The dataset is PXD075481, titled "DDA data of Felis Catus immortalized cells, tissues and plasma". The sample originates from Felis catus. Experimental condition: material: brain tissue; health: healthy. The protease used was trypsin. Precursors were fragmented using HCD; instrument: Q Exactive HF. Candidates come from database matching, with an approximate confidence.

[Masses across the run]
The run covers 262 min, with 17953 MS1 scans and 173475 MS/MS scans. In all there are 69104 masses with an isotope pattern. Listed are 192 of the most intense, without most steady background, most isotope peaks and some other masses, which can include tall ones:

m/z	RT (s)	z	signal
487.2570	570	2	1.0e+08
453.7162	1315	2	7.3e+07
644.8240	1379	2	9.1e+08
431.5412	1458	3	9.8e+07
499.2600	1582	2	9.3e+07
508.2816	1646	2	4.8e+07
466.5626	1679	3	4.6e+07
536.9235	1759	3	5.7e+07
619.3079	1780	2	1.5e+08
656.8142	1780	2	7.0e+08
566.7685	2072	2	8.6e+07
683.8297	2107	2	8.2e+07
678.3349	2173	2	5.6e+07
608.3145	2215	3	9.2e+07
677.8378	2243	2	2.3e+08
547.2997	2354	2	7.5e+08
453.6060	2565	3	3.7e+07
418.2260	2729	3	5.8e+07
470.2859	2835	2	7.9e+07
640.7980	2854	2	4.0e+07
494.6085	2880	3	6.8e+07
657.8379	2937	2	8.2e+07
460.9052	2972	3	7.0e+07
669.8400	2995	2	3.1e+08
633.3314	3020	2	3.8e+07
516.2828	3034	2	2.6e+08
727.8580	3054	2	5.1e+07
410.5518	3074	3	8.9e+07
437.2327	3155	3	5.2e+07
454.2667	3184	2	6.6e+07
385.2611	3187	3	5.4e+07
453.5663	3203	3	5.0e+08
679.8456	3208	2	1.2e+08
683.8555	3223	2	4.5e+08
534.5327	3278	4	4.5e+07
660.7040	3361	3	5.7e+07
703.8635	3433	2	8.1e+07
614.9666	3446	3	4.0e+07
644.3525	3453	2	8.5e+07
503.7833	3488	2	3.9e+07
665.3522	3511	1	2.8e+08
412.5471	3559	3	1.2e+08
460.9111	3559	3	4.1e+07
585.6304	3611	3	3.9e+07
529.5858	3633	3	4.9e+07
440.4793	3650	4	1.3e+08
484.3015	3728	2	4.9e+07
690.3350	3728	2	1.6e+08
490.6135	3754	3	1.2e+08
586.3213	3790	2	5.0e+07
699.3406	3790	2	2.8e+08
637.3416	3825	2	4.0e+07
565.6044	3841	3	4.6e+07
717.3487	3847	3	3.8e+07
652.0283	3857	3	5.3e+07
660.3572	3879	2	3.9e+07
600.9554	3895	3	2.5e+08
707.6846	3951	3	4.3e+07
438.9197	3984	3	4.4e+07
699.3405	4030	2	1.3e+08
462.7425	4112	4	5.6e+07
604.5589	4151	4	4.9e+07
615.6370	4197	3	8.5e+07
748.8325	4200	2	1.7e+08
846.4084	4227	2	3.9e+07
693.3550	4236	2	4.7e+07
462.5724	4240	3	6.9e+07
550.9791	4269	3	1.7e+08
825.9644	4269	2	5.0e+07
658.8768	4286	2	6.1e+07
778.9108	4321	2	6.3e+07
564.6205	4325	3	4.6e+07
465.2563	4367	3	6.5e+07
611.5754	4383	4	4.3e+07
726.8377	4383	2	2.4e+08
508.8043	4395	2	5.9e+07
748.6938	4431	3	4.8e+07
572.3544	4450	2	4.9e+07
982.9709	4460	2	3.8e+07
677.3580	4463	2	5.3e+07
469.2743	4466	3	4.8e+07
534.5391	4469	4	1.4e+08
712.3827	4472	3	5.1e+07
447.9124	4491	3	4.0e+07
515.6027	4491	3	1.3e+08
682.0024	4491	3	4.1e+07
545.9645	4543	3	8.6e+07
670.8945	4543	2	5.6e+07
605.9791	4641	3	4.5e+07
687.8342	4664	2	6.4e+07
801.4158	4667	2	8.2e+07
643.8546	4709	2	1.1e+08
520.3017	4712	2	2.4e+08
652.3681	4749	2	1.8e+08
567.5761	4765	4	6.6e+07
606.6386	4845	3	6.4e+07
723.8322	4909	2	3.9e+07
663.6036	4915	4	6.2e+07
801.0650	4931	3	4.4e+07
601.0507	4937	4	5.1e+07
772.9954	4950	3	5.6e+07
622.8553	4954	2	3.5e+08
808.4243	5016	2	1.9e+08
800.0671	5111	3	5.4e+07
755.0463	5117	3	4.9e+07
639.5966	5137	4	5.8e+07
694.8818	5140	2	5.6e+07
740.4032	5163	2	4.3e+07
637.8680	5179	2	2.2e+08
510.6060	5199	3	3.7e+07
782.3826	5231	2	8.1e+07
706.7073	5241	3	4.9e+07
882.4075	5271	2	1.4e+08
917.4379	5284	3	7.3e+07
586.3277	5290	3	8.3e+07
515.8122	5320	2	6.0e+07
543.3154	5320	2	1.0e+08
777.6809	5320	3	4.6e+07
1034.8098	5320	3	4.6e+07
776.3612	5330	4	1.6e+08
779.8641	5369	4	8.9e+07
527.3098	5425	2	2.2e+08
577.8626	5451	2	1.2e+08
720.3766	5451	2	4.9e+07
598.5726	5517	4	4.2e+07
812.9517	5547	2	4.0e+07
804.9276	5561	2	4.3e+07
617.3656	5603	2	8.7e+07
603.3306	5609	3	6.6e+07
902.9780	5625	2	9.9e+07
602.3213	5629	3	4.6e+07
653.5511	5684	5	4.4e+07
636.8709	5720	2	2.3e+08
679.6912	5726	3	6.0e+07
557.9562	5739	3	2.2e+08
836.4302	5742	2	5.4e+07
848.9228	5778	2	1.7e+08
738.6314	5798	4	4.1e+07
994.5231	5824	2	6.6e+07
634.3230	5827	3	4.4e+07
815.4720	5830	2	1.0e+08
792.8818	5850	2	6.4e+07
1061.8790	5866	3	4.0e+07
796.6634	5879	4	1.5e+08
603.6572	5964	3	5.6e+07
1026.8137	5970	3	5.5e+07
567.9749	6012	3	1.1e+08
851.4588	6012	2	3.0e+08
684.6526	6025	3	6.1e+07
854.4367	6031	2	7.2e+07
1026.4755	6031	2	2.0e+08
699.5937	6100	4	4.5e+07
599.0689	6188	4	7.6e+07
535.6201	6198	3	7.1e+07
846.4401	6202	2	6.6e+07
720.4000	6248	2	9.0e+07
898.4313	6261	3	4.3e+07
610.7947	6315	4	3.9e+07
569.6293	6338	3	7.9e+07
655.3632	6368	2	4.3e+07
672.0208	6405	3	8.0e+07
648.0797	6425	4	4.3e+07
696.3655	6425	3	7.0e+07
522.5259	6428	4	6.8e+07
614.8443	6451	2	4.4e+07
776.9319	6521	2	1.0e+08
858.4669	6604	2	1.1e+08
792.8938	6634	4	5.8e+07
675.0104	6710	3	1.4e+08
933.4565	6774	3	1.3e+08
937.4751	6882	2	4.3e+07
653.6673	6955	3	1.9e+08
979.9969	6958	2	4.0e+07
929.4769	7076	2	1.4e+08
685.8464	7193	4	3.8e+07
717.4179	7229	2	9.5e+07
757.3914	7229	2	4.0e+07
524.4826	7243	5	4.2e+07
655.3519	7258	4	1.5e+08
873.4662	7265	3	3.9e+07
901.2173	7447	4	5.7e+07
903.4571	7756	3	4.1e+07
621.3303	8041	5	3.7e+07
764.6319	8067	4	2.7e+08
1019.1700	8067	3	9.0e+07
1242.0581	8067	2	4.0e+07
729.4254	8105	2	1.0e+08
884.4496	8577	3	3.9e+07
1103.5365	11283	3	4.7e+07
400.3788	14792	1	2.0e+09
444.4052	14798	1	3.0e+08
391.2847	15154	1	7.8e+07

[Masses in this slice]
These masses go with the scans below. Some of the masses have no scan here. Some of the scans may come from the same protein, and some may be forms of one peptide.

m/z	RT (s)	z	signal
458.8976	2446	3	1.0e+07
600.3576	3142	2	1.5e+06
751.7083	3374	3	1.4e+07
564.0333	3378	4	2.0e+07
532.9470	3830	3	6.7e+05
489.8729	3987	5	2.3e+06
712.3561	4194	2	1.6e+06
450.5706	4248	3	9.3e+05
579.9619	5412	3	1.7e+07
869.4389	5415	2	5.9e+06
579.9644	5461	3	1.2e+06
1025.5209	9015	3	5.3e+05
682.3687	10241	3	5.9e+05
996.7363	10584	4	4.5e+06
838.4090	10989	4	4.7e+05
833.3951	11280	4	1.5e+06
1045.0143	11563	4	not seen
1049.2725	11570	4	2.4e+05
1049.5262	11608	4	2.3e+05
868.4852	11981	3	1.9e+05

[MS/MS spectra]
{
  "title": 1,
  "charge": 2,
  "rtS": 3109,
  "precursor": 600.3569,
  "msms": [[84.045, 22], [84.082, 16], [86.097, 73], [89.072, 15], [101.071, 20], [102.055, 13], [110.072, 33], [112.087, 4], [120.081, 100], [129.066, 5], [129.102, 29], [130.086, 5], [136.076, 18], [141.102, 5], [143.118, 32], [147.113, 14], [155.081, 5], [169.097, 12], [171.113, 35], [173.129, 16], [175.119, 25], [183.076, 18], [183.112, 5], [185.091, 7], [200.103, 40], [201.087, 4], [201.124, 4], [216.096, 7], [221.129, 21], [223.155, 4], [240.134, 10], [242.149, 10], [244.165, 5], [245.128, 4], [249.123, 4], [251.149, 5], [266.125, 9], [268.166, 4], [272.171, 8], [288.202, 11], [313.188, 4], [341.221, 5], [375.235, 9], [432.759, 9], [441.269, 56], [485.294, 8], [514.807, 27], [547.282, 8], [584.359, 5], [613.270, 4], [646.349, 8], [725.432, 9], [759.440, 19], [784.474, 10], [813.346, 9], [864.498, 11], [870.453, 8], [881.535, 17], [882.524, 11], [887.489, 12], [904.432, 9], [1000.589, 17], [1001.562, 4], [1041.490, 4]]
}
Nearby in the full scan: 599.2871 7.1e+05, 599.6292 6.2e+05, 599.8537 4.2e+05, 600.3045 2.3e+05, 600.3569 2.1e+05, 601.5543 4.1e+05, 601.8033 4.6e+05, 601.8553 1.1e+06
Peak identities: 175.119 is y1, 288.202 is y2, 646.349 is y5, 759.440 is y6, 887.489 is y7, 1000.589 is y8, 200.103 is b2, 313.188 is b3, 870.453 is y7-NH3, 183.076 is b2-NH3, 84.045 is imm(E-H2O), 86.097 is imm(L/I), 101.071 is imm(Q), 102.055 is imm(E), 112.087 is imm(R-NH3)
Candidates:
1) AQLQLQTELR	highly likely, 85%
Likely also present: LSGAQADLHIEDGDSIR, charge 3, m/z 599.63; its peaks: 201.124 is b2, 375.235 is y3, 547.282 is y5, 904.432 is y8, 1041.490 is y9

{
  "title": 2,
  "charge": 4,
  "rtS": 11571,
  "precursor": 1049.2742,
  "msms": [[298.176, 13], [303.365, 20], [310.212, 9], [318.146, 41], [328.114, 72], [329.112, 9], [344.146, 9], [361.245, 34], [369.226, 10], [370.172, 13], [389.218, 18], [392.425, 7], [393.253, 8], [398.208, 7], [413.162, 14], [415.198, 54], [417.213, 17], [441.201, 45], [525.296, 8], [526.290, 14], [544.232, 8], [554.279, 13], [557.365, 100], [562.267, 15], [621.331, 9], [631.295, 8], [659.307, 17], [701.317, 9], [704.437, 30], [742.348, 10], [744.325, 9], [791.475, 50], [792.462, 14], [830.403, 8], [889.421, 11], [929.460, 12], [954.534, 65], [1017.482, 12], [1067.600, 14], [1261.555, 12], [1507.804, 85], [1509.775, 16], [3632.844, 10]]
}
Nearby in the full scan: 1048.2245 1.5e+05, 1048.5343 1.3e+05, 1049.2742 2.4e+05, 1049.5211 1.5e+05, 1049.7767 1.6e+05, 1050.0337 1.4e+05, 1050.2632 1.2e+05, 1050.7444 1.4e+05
Peak identities: 361.245 is y3, 557.365 is y5, 704.437 is y6, 791.475 is y7, 954.534 is y8, 1067.600 is y9, 1507.804 is y13, 415.198 is b3, 562.267 is b4, 1261.555 is b11-H2O, 298.176 is PVT internal, 318.146 is M[Oxidation]GI internal, 328.114 is PDD internal, 344.146 is DDL internal, 417.213 is PYGV internal, 441.201 is PDDL internal, 554.279 is PDDLL internal, 659.307 is PEGEFV internal
Candidates:
1) DIWFGTPEGEFVSM[Oxidation]GIISDGNPYGVPDDLLYSFPVTIK as its M+2 isotope	about even, 50%
2) DIWFGTPEGEFVSM[Oxidation]GIISDGN[Deamidated]PYGVPDDLLYSFPVTIK as its M+1 isotope	less likely, 5%
The extra dalton could be deamidation or an isotope peak.

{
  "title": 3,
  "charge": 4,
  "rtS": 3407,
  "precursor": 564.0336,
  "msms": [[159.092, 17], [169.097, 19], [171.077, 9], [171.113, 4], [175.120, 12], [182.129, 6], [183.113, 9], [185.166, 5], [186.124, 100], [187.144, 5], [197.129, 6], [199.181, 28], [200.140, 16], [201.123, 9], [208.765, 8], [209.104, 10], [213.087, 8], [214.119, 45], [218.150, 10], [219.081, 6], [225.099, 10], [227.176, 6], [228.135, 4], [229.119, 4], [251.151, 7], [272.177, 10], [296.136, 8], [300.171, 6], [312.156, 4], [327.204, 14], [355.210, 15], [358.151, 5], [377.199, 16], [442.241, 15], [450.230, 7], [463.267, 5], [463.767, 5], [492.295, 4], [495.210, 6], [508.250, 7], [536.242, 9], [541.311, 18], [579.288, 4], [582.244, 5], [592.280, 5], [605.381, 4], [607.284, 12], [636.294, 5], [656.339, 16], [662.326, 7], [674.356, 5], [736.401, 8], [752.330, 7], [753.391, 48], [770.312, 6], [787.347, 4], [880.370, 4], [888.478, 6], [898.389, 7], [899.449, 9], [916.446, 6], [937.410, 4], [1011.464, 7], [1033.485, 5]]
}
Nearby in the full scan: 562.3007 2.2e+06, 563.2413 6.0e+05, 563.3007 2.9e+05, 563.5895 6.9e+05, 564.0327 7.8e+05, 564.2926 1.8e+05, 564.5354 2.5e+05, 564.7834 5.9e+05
Peak identities: 218.150 is y2, 355.210 is y3, 442.241 is y4, 541.311 is y5, 656.339 is y6, 753.391 is y7, 377.199 is y7++, 916.446 is y8, 214.119 is b2, 327.204 is b3, 200.140 is y2-H2O, 201.123 is y2-NH3, 186.124 is a2, 199.181 is II-CO internal, 209.104 is HA internal, 213.087 is PD internal, 225.099 is HS internal, 227.176 is II internal, 272.177 is IW-CO internal, 296.136 is SHA internal, 300.171 is IW internal, 312.156 is PDV internal, 358.151 is WGN internal, 495.210 is WGNH internal, 607.284 is PDVSHA internal, 159.092 is imm(W)
Candidates:
1) NVIIWGNHSSTQYPDVSHAK	highly likely, 90%

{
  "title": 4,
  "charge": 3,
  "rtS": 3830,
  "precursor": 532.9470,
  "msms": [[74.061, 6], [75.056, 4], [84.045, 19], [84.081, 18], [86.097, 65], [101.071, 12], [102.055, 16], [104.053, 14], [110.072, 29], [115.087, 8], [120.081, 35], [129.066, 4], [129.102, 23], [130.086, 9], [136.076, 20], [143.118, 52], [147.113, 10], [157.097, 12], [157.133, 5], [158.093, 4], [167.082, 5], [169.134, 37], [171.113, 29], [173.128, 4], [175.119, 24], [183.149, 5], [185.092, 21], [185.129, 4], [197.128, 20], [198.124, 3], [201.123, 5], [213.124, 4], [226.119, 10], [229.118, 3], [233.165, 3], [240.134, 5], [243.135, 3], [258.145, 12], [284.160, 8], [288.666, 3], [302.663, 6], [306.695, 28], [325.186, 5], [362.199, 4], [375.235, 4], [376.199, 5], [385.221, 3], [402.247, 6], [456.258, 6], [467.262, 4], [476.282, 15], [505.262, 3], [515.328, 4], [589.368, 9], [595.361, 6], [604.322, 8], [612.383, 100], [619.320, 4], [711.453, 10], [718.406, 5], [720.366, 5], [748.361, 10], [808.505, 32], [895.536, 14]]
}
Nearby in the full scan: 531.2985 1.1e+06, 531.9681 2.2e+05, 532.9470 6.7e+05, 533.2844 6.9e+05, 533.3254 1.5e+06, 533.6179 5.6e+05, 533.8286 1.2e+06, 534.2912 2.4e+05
Peak identities: 175.119 is y1, 375.235 is y3, 476.282 is y4, 589.368 is y5, 718.406 is y6, 456.258 is b4, 619.320 is b5, 748.361 is b6, 158.093 is y1-NH3, 720.366 is a6, 74.061 is imm(T), 84.045 is imm(E-H2O), 86.097 is imm(L/I), 102.055 is imm(E), 104.053 is imm(M), 136.076 is imm(Y)
Candidates:
1) IRGEYEMEITSLR	almost certain, 99%

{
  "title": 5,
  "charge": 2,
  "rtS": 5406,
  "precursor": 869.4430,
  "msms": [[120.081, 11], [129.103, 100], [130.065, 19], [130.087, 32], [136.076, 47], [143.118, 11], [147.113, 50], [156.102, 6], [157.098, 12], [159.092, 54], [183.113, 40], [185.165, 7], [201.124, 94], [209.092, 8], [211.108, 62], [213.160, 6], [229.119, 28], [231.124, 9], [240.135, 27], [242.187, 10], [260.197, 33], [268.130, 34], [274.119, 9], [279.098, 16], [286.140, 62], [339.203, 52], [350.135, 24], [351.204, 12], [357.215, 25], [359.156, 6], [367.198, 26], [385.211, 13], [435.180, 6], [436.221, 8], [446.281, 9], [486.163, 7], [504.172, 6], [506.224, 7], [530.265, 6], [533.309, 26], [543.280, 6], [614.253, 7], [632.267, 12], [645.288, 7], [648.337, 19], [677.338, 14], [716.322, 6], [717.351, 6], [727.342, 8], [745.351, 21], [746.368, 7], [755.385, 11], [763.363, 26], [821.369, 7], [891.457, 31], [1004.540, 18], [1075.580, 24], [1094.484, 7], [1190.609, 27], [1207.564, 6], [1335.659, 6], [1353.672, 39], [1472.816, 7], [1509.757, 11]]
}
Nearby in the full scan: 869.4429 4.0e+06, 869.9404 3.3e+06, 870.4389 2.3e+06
Peak identities: 147.113 is y1, 260.197 is y2, 446.281 is y3, 533.309 is y4, 648.337 is y5, 763.363 is y6, 891.457 is y7, 1004.540 is y8, 1075.580 is y9, 1190.609 is y10, 1353.672 is y11, 677.338 is y11++, 1509.757 is y13, 755.385 is y13++, 229.119 is b2, 286.140 is b3, 385.211 is b4, 129.103 is y1-H2O, 130.087 is y1-NH3, 242.187 is y2-H2O, 745.351 is y6-H2O, 1335.659 is y11-H2O, 211.108 is b2-H2O, 268.130 is b3-H2O, 367.198 is b4-H2O, 530.265 is b5-H2O, 645.288 is b6-H2O, 716.322 is b7-H2O, 201.124 is a2, 357.215 is a4, 157.098 is VG internal, 274.119 is SW internal, 279.098 is YD internal, 350.135 is YDA internal, 359.156 is KDD internal, 504.172 is DDSW internal, 136.076 is imm(Y), 159.092 is imm(W)
Candidates:
1) EVGVYDALKDDSWLK	almost certain, 99%

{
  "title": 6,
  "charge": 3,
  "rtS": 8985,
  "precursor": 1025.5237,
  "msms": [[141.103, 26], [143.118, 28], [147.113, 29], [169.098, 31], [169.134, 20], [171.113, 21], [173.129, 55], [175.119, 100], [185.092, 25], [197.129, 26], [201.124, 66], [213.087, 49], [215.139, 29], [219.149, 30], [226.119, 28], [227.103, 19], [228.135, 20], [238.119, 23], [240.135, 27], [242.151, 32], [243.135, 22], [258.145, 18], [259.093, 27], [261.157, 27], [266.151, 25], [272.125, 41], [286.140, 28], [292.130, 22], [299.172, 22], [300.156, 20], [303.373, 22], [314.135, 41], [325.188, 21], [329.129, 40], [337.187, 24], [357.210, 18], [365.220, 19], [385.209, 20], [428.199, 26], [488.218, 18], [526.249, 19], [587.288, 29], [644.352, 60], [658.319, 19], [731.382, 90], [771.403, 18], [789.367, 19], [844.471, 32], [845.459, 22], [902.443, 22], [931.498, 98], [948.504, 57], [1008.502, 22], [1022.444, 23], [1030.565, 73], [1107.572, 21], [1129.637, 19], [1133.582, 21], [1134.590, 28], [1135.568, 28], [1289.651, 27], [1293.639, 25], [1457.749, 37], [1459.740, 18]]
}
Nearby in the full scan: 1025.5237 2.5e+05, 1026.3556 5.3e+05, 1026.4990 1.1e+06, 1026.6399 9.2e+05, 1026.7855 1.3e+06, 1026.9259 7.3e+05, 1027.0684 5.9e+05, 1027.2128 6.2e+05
Peak identities: 175.119 is y1, 1008.502 is y8, 1107.572 is y9, 1293.639 is y11, 197.129 is b2, 1022.444 is b11, 1459.740 is y13-H2O, 266.151 is b3-H2O, 169.134 is a2
Candidates:
1) VPSSSSYGAGELLDFSLADAVNQEFLTTR	about even, 60%

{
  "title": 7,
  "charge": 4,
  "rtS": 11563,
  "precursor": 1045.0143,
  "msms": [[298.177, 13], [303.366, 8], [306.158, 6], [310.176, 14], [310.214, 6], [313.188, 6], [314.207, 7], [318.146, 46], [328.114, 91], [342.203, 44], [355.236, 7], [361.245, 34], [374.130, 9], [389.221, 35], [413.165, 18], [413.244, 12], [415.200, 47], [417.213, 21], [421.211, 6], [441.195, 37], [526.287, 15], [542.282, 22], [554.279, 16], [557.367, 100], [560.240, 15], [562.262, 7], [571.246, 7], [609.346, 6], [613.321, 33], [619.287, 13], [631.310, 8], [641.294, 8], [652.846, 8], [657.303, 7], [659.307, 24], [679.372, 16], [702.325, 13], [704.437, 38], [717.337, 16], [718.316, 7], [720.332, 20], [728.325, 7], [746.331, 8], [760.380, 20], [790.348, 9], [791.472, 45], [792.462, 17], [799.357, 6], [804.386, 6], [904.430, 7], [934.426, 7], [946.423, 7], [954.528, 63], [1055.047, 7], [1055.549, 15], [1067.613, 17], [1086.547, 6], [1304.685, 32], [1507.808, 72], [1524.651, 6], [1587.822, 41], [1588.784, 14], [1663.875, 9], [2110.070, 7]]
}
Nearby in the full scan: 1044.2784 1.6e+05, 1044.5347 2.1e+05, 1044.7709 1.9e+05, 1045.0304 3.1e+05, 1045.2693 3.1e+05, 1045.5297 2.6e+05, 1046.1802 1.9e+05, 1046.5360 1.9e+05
Peak identities: 361.245 is y3, 557.367 is y5, 704.437 is y6, 791.472 is y7, 954.528 is y8, 1067.613 is y9, 1507.808 is y13, 1663.875 is y15, 415.200 is b3, 562.262 is b4, 619.287 is b5, 720.332 is b6, 946.423 is b8, 702.325 is b6-H2O, 298.177 is PVT internal, 314.207 is IIS internal, 318.146 is VSM internal, 328.114 is PDD internal, 342.203 is DLL internal, 374.130 is SDGN internal, 413.165 is PEGE internal, 417.213 is PYGV internal, 441.195 is PDDL internal, 554.279 is PDDLL internal, 659.307 is PEGEFV internal
Candidates:
1) DIWFGTPEGEFVSMGIISDGNPYGVPDDLLYSFPVTIK as its M+1 isotope	more likely than not, 70%
2) DIWFGTPEGEFVSMGIISDGN[Deamidated]PYGVPDDLLYSFPVTIK	less likely, 15%
The extra dalton could be deamidation or an isotope peak.

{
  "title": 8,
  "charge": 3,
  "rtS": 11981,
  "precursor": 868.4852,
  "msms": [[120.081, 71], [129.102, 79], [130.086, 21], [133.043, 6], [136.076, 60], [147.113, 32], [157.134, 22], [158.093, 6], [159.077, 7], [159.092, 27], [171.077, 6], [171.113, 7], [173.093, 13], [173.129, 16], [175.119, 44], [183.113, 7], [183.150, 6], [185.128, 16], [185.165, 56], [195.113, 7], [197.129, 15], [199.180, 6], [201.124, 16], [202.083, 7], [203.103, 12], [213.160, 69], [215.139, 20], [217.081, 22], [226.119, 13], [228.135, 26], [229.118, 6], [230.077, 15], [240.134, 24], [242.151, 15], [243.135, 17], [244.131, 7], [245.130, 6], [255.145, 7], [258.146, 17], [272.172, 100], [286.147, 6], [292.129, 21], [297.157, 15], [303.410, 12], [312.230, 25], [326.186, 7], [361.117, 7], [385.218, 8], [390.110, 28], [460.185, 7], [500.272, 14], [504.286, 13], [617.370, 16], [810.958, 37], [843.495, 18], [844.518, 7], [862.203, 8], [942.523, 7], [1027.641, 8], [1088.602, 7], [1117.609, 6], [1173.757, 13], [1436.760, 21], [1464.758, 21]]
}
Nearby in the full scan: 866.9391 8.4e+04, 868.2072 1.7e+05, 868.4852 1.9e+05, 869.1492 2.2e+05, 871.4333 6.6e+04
Peak identities: 147.113 is y1, 1173.757 is y10, 243.135 is b2, 500.272 is b4, 942.523 is b8, 129.102 is y1-H2O, 130.086 is y1-NH3, 215.139 is a2, 120.081 is imm(F), 133.043 is imm(C(cam))
Candidates:
1) IEKELETVC[Carbamidomethyl]NDVLALLDKFLIK	about even, 60%

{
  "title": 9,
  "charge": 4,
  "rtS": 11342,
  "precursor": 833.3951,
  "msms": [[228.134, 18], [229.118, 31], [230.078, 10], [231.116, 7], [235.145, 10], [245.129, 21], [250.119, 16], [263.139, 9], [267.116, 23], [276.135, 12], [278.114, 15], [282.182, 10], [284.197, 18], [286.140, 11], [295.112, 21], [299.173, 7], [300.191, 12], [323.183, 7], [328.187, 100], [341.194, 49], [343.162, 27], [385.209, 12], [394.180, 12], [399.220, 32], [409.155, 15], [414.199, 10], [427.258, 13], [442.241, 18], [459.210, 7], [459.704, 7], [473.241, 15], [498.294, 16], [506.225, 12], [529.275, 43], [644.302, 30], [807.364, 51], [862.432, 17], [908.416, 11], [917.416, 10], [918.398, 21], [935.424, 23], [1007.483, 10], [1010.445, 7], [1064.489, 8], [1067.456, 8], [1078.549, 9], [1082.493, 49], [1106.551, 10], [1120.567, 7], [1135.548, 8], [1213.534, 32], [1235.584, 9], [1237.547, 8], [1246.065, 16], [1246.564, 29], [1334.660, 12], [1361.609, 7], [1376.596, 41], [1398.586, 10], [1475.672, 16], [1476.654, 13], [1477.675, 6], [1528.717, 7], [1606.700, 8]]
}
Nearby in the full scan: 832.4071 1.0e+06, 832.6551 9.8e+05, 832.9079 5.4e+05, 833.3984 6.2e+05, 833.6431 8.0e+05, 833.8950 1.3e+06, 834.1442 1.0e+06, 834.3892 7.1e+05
Peak identities: 341.194 is y3, 442.241 is y4, 529.275 is y5, 644.302 is y6, 807.364 is y7, 935.424 is y8, 1082.493 is y9, 1213.534 is y10, 1376.596 is y11, 1475.672 is y12, 1606.700 is y13, 1067.456 is y17++, 1246.065 is y20++, 328.187 is b3, 427.258 is b4, 498.294 is b5, 1334.660 is b12, 323.183 is y3-H2O, 917.416 is y8-H2O, 918.398 is y8-NH3, 459.210 is y8-H2O++, 459.704 is y8-NH3++, 1064.489 is y9-H2O, 1237.547 is y20-NH3++, 300.191 is a3, 228.134 is IN internal, 229.118 is DI internal, 230.078 is ND internal, 231.116 is MV internal, 235.145 is VY-CO internal, 245.129 is PF internal, 250.119 is NY-CO internal, 263.139 is VY internal, 267.116 is YM-CO internal, 276.135 is FQ internal, 278.114 is NY internal, 284.197 is IVA internal, 295.112 is YM internal, 299.173 is AIN internal, 343.162 is IND internal, 394.180 is YMV internal, 409.155 is NYM internal, 414.199 is AIND internal, 473.241 is DPFI internal, 1246.564 is y20++ isotope
Candidates:
1) VDIVAINDPFIDLNYMVYMFQYDSTHGK + a sodium ion in place of a proton (+21.982 Da) (site open)	highly likely, 90%

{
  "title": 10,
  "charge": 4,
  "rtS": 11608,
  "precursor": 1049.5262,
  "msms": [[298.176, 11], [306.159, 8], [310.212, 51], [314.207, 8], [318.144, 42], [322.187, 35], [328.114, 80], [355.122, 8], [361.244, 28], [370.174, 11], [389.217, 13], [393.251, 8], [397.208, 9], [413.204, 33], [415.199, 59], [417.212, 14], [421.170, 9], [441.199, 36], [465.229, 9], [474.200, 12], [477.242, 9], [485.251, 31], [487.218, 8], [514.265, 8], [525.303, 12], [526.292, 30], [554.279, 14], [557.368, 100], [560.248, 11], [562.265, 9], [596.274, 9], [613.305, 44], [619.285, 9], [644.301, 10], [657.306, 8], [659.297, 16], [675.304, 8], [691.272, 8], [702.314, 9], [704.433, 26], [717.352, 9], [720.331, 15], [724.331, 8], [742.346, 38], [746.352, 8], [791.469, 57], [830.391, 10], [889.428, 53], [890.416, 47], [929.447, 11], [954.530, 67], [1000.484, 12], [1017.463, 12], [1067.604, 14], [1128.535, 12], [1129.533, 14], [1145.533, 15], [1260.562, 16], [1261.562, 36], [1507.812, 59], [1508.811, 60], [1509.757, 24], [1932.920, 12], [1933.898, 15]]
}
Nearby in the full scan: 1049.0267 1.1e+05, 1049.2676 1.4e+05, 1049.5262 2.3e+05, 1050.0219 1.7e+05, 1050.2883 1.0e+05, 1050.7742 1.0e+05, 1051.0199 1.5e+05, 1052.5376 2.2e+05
Peak identities: 361.244 is y3, 557.368 is y5, 704.433 is y6, 791.469 is y7, 954.530 is y8, 1067.604 is y9, 1507.812 is y13, 415.199 is b3, 562.265 is b4, 619.285 is b5, 720.331 is b6, 525.303 is y9-H2O++, 702.314 is b6-H2O, 1261.562 is b11-H2O, 298.176 is PVT internal, 314.207 is IIS internal, 318.144 is PYG internal, 328.114 is PDD internal, 417.212 is PYGV internal, 441.199 is PDDL internal, 514.265 is PYGVP internal, 554.279 is PDDLL internal, 1508.811 is y13 isotope
Candidates:
1) DIWFGTPEGEFVSM[Oxidation]GIISDGNPYGVPDDLLYSFPVTIK as its M+3 isotope	more likely than not, 75%
2) DIWFGTPEGEFVSM[Oxidation]GIISDGN[Deamidated]PYGVPDDLLYSFPVTIK as its M+2 isotope	less likely, 10%
The extra dalton could be deamidation or an isotope peak.

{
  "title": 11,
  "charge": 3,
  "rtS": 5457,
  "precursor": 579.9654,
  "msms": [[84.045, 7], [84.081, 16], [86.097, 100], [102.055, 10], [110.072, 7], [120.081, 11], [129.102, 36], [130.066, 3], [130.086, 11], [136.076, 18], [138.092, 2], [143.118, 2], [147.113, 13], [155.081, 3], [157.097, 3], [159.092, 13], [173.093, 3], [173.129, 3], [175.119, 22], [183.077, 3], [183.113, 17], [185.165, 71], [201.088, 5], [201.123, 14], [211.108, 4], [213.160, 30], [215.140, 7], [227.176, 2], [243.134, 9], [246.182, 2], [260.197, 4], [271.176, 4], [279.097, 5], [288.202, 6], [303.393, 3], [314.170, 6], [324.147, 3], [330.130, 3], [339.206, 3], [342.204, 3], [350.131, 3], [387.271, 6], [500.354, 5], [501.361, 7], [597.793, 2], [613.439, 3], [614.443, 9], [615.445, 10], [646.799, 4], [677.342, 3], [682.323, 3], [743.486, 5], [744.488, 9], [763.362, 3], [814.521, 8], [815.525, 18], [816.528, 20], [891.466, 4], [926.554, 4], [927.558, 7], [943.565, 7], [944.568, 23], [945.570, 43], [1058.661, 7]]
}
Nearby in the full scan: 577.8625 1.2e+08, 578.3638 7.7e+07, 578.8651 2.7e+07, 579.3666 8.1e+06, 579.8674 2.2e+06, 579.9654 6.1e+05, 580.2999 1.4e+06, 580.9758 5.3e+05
The same neutral mass as scan 5, in a different charge state. Shared peaks include that scan's y1, y2, y6, y7 and y11++.
Peak identities: 147.113 is y1, 260.197 is y2, 763.362 is y6, 891.466 is y7, 677.342 is y11++, 646.799 is b12++, 129.102 is y1-H2O, 130.086 is y1-NH3, 211.108 is b2-H2O, 102.055 is a1, 201.123 is a2, 84.045 is imm(E-H2O), 84.081 is imm(K-NH3), 86.097 is imm(L/I), 136.076 is imm(Y), 159.092 is imm(W)
Candidates:
1) EVGVYDALKDDSWLK	highly likely, 90%

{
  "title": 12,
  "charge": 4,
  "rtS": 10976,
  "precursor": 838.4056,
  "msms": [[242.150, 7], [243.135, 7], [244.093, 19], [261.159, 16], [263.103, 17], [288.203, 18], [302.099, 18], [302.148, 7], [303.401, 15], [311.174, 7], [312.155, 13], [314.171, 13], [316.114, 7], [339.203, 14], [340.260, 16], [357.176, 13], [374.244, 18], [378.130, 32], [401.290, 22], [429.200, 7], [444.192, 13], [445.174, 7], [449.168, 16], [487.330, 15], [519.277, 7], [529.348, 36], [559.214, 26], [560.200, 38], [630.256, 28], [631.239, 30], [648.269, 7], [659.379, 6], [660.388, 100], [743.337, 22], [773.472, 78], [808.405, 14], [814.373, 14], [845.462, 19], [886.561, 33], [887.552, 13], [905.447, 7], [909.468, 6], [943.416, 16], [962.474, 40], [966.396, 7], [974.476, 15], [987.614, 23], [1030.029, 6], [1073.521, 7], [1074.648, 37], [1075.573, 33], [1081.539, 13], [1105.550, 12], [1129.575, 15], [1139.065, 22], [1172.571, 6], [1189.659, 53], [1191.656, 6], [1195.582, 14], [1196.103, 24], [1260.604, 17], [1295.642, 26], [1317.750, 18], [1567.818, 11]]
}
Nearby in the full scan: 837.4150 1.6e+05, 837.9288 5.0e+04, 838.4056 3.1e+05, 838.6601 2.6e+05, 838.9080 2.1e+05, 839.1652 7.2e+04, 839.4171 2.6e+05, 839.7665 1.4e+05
Peak identities: 288.203 is y2, 401.290 is y3, 529.348 is y4, 660.388 is y5, 773.472 is y6, 886.561 is y7, 987.614 is y8, 1074.648 is y9, 1189.659 is y10, 1317.750 is y11, 659.379 is y11++, 974.476 is y16++, 1081.539 is y18++, 1139.065 is y19++, 1195.582 is y20++, 1295.642 is y22++, 648.269 is b6, 444.192 is b4-H2O, 445.174 is b4-NH3, 559.214 is b5-H2O, 560.200 is b5-NH3, 630.256 is b6-H2O, 631.239 is b6-NH3, 743.337 is b7-H2O, 814.373 is b8-H2O, 943.416 is b9-H2O, 242.150 is QL internal, 243.135 is EL internal, 263.103 is FD internal, 302.099 is DDA internal, 314.171 is IAE internal, 378.130 is FDD internal, 429.200 is AELD internal, 449.168 is AFDD internal
Candidates:
1) QAFDDAIAELDTLNEDSYKDSTLIMQLLR with a sodium ion in place of a proton (+21.982 Da); the site is not settled	highly likely, 90%

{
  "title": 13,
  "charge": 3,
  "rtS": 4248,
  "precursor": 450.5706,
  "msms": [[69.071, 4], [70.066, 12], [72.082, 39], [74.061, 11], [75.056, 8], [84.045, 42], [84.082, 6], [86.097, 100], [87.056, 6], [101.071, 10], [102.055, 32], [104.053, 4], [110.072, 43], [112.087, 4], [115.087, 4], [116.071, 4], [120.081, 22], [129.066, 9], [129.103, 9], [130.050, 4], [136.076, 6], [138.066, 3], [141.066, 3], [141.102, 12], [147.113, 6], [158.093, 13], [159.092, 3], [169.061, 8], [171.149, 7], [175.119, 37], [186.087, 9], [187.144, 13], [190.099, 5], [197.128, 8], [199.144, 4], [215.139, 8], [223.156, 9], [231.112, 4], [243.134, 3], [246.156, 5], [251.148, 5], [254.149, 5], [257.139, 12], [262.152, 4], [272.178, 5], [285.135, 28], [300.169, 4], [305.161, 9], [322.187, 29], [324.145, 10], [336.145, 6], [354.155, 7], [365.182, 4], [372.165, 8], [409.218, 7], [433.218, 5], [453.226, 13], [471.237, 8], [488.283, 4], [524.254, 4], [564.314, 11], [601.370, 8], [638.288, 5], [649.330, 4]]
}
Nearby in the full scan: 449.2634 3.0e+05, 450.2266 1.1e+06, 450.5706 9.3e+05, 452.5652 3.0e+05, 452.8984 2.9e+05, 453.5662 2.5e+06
Peak identities: 175.119 is y1, 262.152 is y2, 409.218 is y3, 524.254 is y4, 638.288 is y5, 199.144 is b2, 158.093 is y1-NH3, 171.149 is a2, 72.082 is imm(V), 74.061 is imm(T), 84.045 is imm(E-H2O), 86.097 is imm(L/I), 87.056 is imm(N), 102.055 is imm(E), 112.087 is imm(R-NH3), 120.081 is imm(F)
Candidates:
1) VVEGLTINDFSR	highly likely, 95%

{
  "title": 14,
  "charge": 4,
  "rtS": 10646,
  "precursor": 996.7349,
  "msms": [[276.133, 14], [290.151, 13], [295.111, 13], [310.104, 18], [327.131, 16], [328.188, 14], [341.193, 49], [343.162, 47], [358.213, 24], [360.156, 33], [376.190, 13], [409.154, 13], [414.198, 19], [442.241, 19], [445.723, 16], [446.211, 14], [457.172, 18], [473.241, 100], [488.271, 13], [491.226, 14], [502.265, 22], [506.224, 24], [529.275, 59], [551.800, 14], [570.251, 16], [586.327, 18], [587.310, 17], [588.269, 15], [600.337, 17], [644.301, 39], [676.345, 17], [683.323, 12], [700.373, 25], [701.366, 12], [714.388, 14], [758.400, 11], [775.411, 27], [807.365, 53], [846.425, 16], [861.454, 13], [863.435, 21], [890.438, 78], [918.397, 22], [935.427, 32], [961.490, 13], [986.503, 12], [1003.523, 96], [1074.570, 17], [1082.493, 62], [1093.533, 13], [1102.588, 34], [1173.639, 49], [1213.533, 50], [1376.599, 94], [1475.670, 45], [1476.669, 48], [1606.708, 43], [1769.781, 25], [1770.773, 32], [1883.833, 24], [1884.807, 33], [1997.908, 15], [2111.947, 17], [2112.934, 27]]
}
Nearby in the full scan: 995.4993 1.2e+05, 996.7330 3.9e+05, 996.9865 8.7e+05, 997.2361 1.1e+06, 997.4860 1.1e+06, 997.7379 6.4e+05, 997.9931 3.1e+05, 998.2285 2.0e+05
Against scan 9, this peptide measures about 653.36 Da heavier. Recurring here: that scan's y6, y7, y8, y9, y10, y11, y12 and y13.
Peak identities: 341.193 is y3, 442.241 is y4, 529.275 is y5, 644.301 is y6, 807.365 is y7, 935.427 is y8, 1082.493 is y9, 1213.533 is y10, 1376.599 is y11, 1475.670 is y12, 1606.708 is y13, 1769.781 is y14, 290.151 is b3, 491.226 is b5, 676.345 is b7, 775.411 is b8, 890.438 is b9, 445.723 is b9++, 1003.523 is b10, 502.265 is b10++, 1102.588 is b11, 551.800 is b11++, 1173.639 is b12, 758.400 is b15++, 918.397 is y8-NH3, 986.503 is b10-NH3, 276.133 is FQ internal, 295.111 is YM internal, 327.131 is NDP internal, 328.188 is VDI internal, 343.162 is IND internal, 358.213 is PFI internal, 360.156 is DPF internal, 376.190 is FID internal, 409.154 is NYM internal, 414.198 is AIND internal, 473.241 is DPFI internal, 506.224 is DLNY internal, 586.327 is PFIDL internal, 700.373 is PFIDLN internal, 1476.669 is y12 isotope, 1770.773 is y14 isotope
Candidates:
1) AAFNSGKVDIVAINDPFIDLNYMVYMFQYDSTHGK	almost certain, 99%

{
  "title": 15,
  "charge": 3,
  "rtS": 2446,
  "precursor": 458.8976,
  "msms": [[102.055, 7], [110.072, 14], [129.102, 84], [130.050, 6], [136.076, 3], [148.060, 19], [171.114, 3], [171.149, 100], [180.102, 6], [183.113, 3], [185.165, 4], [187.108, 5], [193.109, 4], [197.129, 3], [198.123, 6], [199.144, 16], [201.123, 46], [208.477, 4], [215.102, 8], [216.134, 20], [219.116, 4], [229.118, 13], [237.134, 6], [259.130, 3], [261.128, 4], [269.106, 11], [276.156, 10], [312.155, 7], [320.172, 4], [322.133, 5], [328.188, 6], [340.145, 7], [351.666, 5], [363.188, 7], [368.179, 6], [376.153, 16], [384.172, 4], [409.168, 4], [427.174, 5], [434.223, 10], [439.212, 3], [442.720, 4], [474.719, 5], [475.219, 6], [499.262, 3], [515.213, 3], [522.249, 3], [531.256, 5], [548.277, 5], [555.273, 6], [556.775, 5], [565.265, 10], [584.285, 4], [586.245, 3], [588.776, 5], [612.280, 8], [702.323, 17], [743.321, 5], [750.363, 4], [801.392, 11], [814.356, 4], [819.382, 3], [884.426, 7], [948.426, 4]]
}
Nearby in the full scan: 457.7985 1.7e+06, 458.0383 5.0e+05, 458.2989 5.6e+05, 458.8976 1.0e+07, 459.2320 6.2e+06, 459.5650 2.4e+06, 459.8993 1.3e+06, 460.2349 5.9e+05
Peak identities: none made
Candidates: not identified

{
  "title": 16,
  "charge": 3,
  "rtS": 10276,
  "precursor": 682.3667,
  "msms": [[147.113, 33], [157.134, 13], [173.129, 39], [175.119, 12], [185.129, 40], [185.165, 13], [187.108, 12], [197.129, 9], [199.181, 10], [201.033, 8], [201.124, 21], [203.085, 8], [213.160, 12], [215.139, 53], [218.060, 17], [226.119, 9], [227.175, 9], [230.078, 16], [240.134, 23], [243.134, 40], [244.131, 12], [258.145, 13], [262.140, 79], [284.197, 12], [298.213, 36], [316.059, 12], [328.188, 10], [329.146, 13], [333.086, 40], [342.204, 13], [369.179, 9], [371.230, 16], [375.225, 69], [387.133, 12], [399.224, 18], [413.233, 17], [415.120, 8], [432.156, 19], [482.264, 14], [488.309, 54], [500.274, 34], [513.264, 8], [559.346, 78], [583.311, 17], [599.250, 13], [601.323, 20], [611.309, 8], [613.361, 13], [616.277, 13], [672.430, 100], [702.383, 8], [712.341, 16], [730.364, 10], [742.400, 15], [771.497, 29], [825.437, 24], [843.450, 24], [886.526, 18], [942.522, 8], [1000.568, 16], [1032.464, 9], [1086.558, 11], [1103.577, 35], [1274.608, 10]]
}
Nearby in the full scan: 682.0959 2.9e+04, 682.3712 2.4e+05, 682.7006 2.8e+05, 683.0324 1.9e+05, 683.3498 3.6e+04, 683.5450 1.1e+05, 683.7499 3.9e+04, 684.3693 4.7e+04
Peak identities: 147.113 is y1, 262.140 is y2, 375.225 is y3, 488.309 is y4, 559.346 is y5, 672.430 is y6, 771.497 is y7, 886.526 is y8, 1000.568 is y9, 1103.577 is y10, 243.134 is b2, 371.230 is b3, 500.274 is b4, 613.361 is b5, 742.400 is b6, 843.450 is b7, 942.522 is b8, 244.131 is y2-H2O, 1086.558 is y10-NH3, 482.264 is b4-H2O, 825.437 is b7-H2O, 215.139 is a2, 157.134 is LA-CO internal, 173.129 is TV-CO internal, 185.129 is LA internal, 185.165 is VL-CO internal, 199.181 is LL-CO internal, 201.124 is TV internal, 203.085 is VC internal, 213.160 is VL internal, 218.060 is CN internal, 227.175 is LL internal, 230.078 is ND internal, 240.134 is EK-H2O internal, 258.145 is EK internal, 284.197 is VLA internal, 298.213 is LAL internal, 328.188 is DVL internal, 329.146 is NDV internal, 333.086 is CND internal, 342.204 is LLD internal, 399.224 is DVLA internal, 432.156 is VCND internal
Candidates:
1) IEKELETVCNDVLALLDK	almost certain, 99%

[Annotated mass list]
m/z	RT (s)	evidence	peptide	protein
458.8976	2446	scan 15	no label	-
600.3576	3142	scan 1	AQLQLQTELR	CCDC136
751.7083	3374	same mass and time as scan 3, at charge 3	NVIIWGNHSSTQYPDVSHAK	MDH1
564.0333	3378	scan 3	NVIIWGNHSSTQYPDVSHAK	MDH1
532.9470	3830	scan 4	IRGEYEMEITSLR	CCDC136
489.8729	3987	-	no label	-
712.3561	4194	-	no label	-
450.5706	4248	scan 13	VVEGLTINDFSR	MDH1
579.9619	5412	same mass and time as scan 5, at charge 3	EVGVYDALKDDSWLK	MDH1
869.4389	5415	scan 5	EVGVYDALKDDSWLK	MDH1
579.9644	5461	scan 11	EVGVYDALKDDSWLK	MDH1
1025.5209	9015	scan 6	VPSSSSYGAGELLDFSLADAVNQEFLTTR (uncertain)	DES, if the peptide is right
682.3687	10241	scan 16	IEKELETVCNDVLALLDK	YWHAH
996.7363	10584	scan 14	AAFNSGKVDIVAINDPFIDLNYMVYMFQYDSTHGK	GAPDH
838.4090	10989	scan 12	QAFDDAIAELDTLNEDSYKDSTLIMQLLR and a sodium ion in place of a proton (+21.982 Da), position not fixed by the fragments	YWHAH
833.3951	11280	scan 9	VDIVAINDPFIDLNYMVYMFQYDSTHGK, carrying a sodium ion in place of a proton (+21.982 Da) at an undetermined site	GAPDH
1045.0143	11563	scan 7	DIWFGTPEGEFVSMGIISDGNPYGVPDDLLYSFPVTIK as its M+1 isotope (uncertain)	MDH1
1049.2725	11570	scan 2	DIWFGTPEGEFVSM[Oxidation]GIISDGNPYGVPDDLLYSFPVTIK as its M+2 isotope (only a guess)	MDH1, if the peptide is right
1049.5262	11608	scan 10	DIWFGTPEGEFVSM[Oxidation]GIISDGNPYGVPDDLLYSFPVTIK as its M+3 isotope (uncertain)	MDH1
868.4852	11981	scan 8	IEKELETVC[Carbamidomethyl]NDVLALLDKFLIK (uncertain)	YWHAH, if the peptide is right

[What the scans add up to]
- Scans 1 and 4: 2 peptides of Coiled-coil domain containing 136 (CCDC136, A0ABI7WZA5). These scans cover residues 244-256 and 448-457 of its 1228 residues.
- Scans 3, 5, 7, 10, 11 and 13: 4 peptides of Malate dehydrogenase, cytoplasmic (MDH1, Q7YRU4). These scans cover residues 180-199, 206-220, 256-293 and 299-310 of its 334 residues. Scan 2 may belong here too.
- Scans 9 and 14: 2 peptides of Glyceraldehyde-3-phosphate dehydrogenase (GAPDH, Q9N2D5). These scans cover residues 19-53 of its 333 residues.
- Scans 12 and 16: 2 peptides of 14-3-3 domain-containing protein (YWHAH, A0ABI7YRY9). These scans cover residues 93-110 and 203-231 of its 250 residues. Scan 8 may belong here too.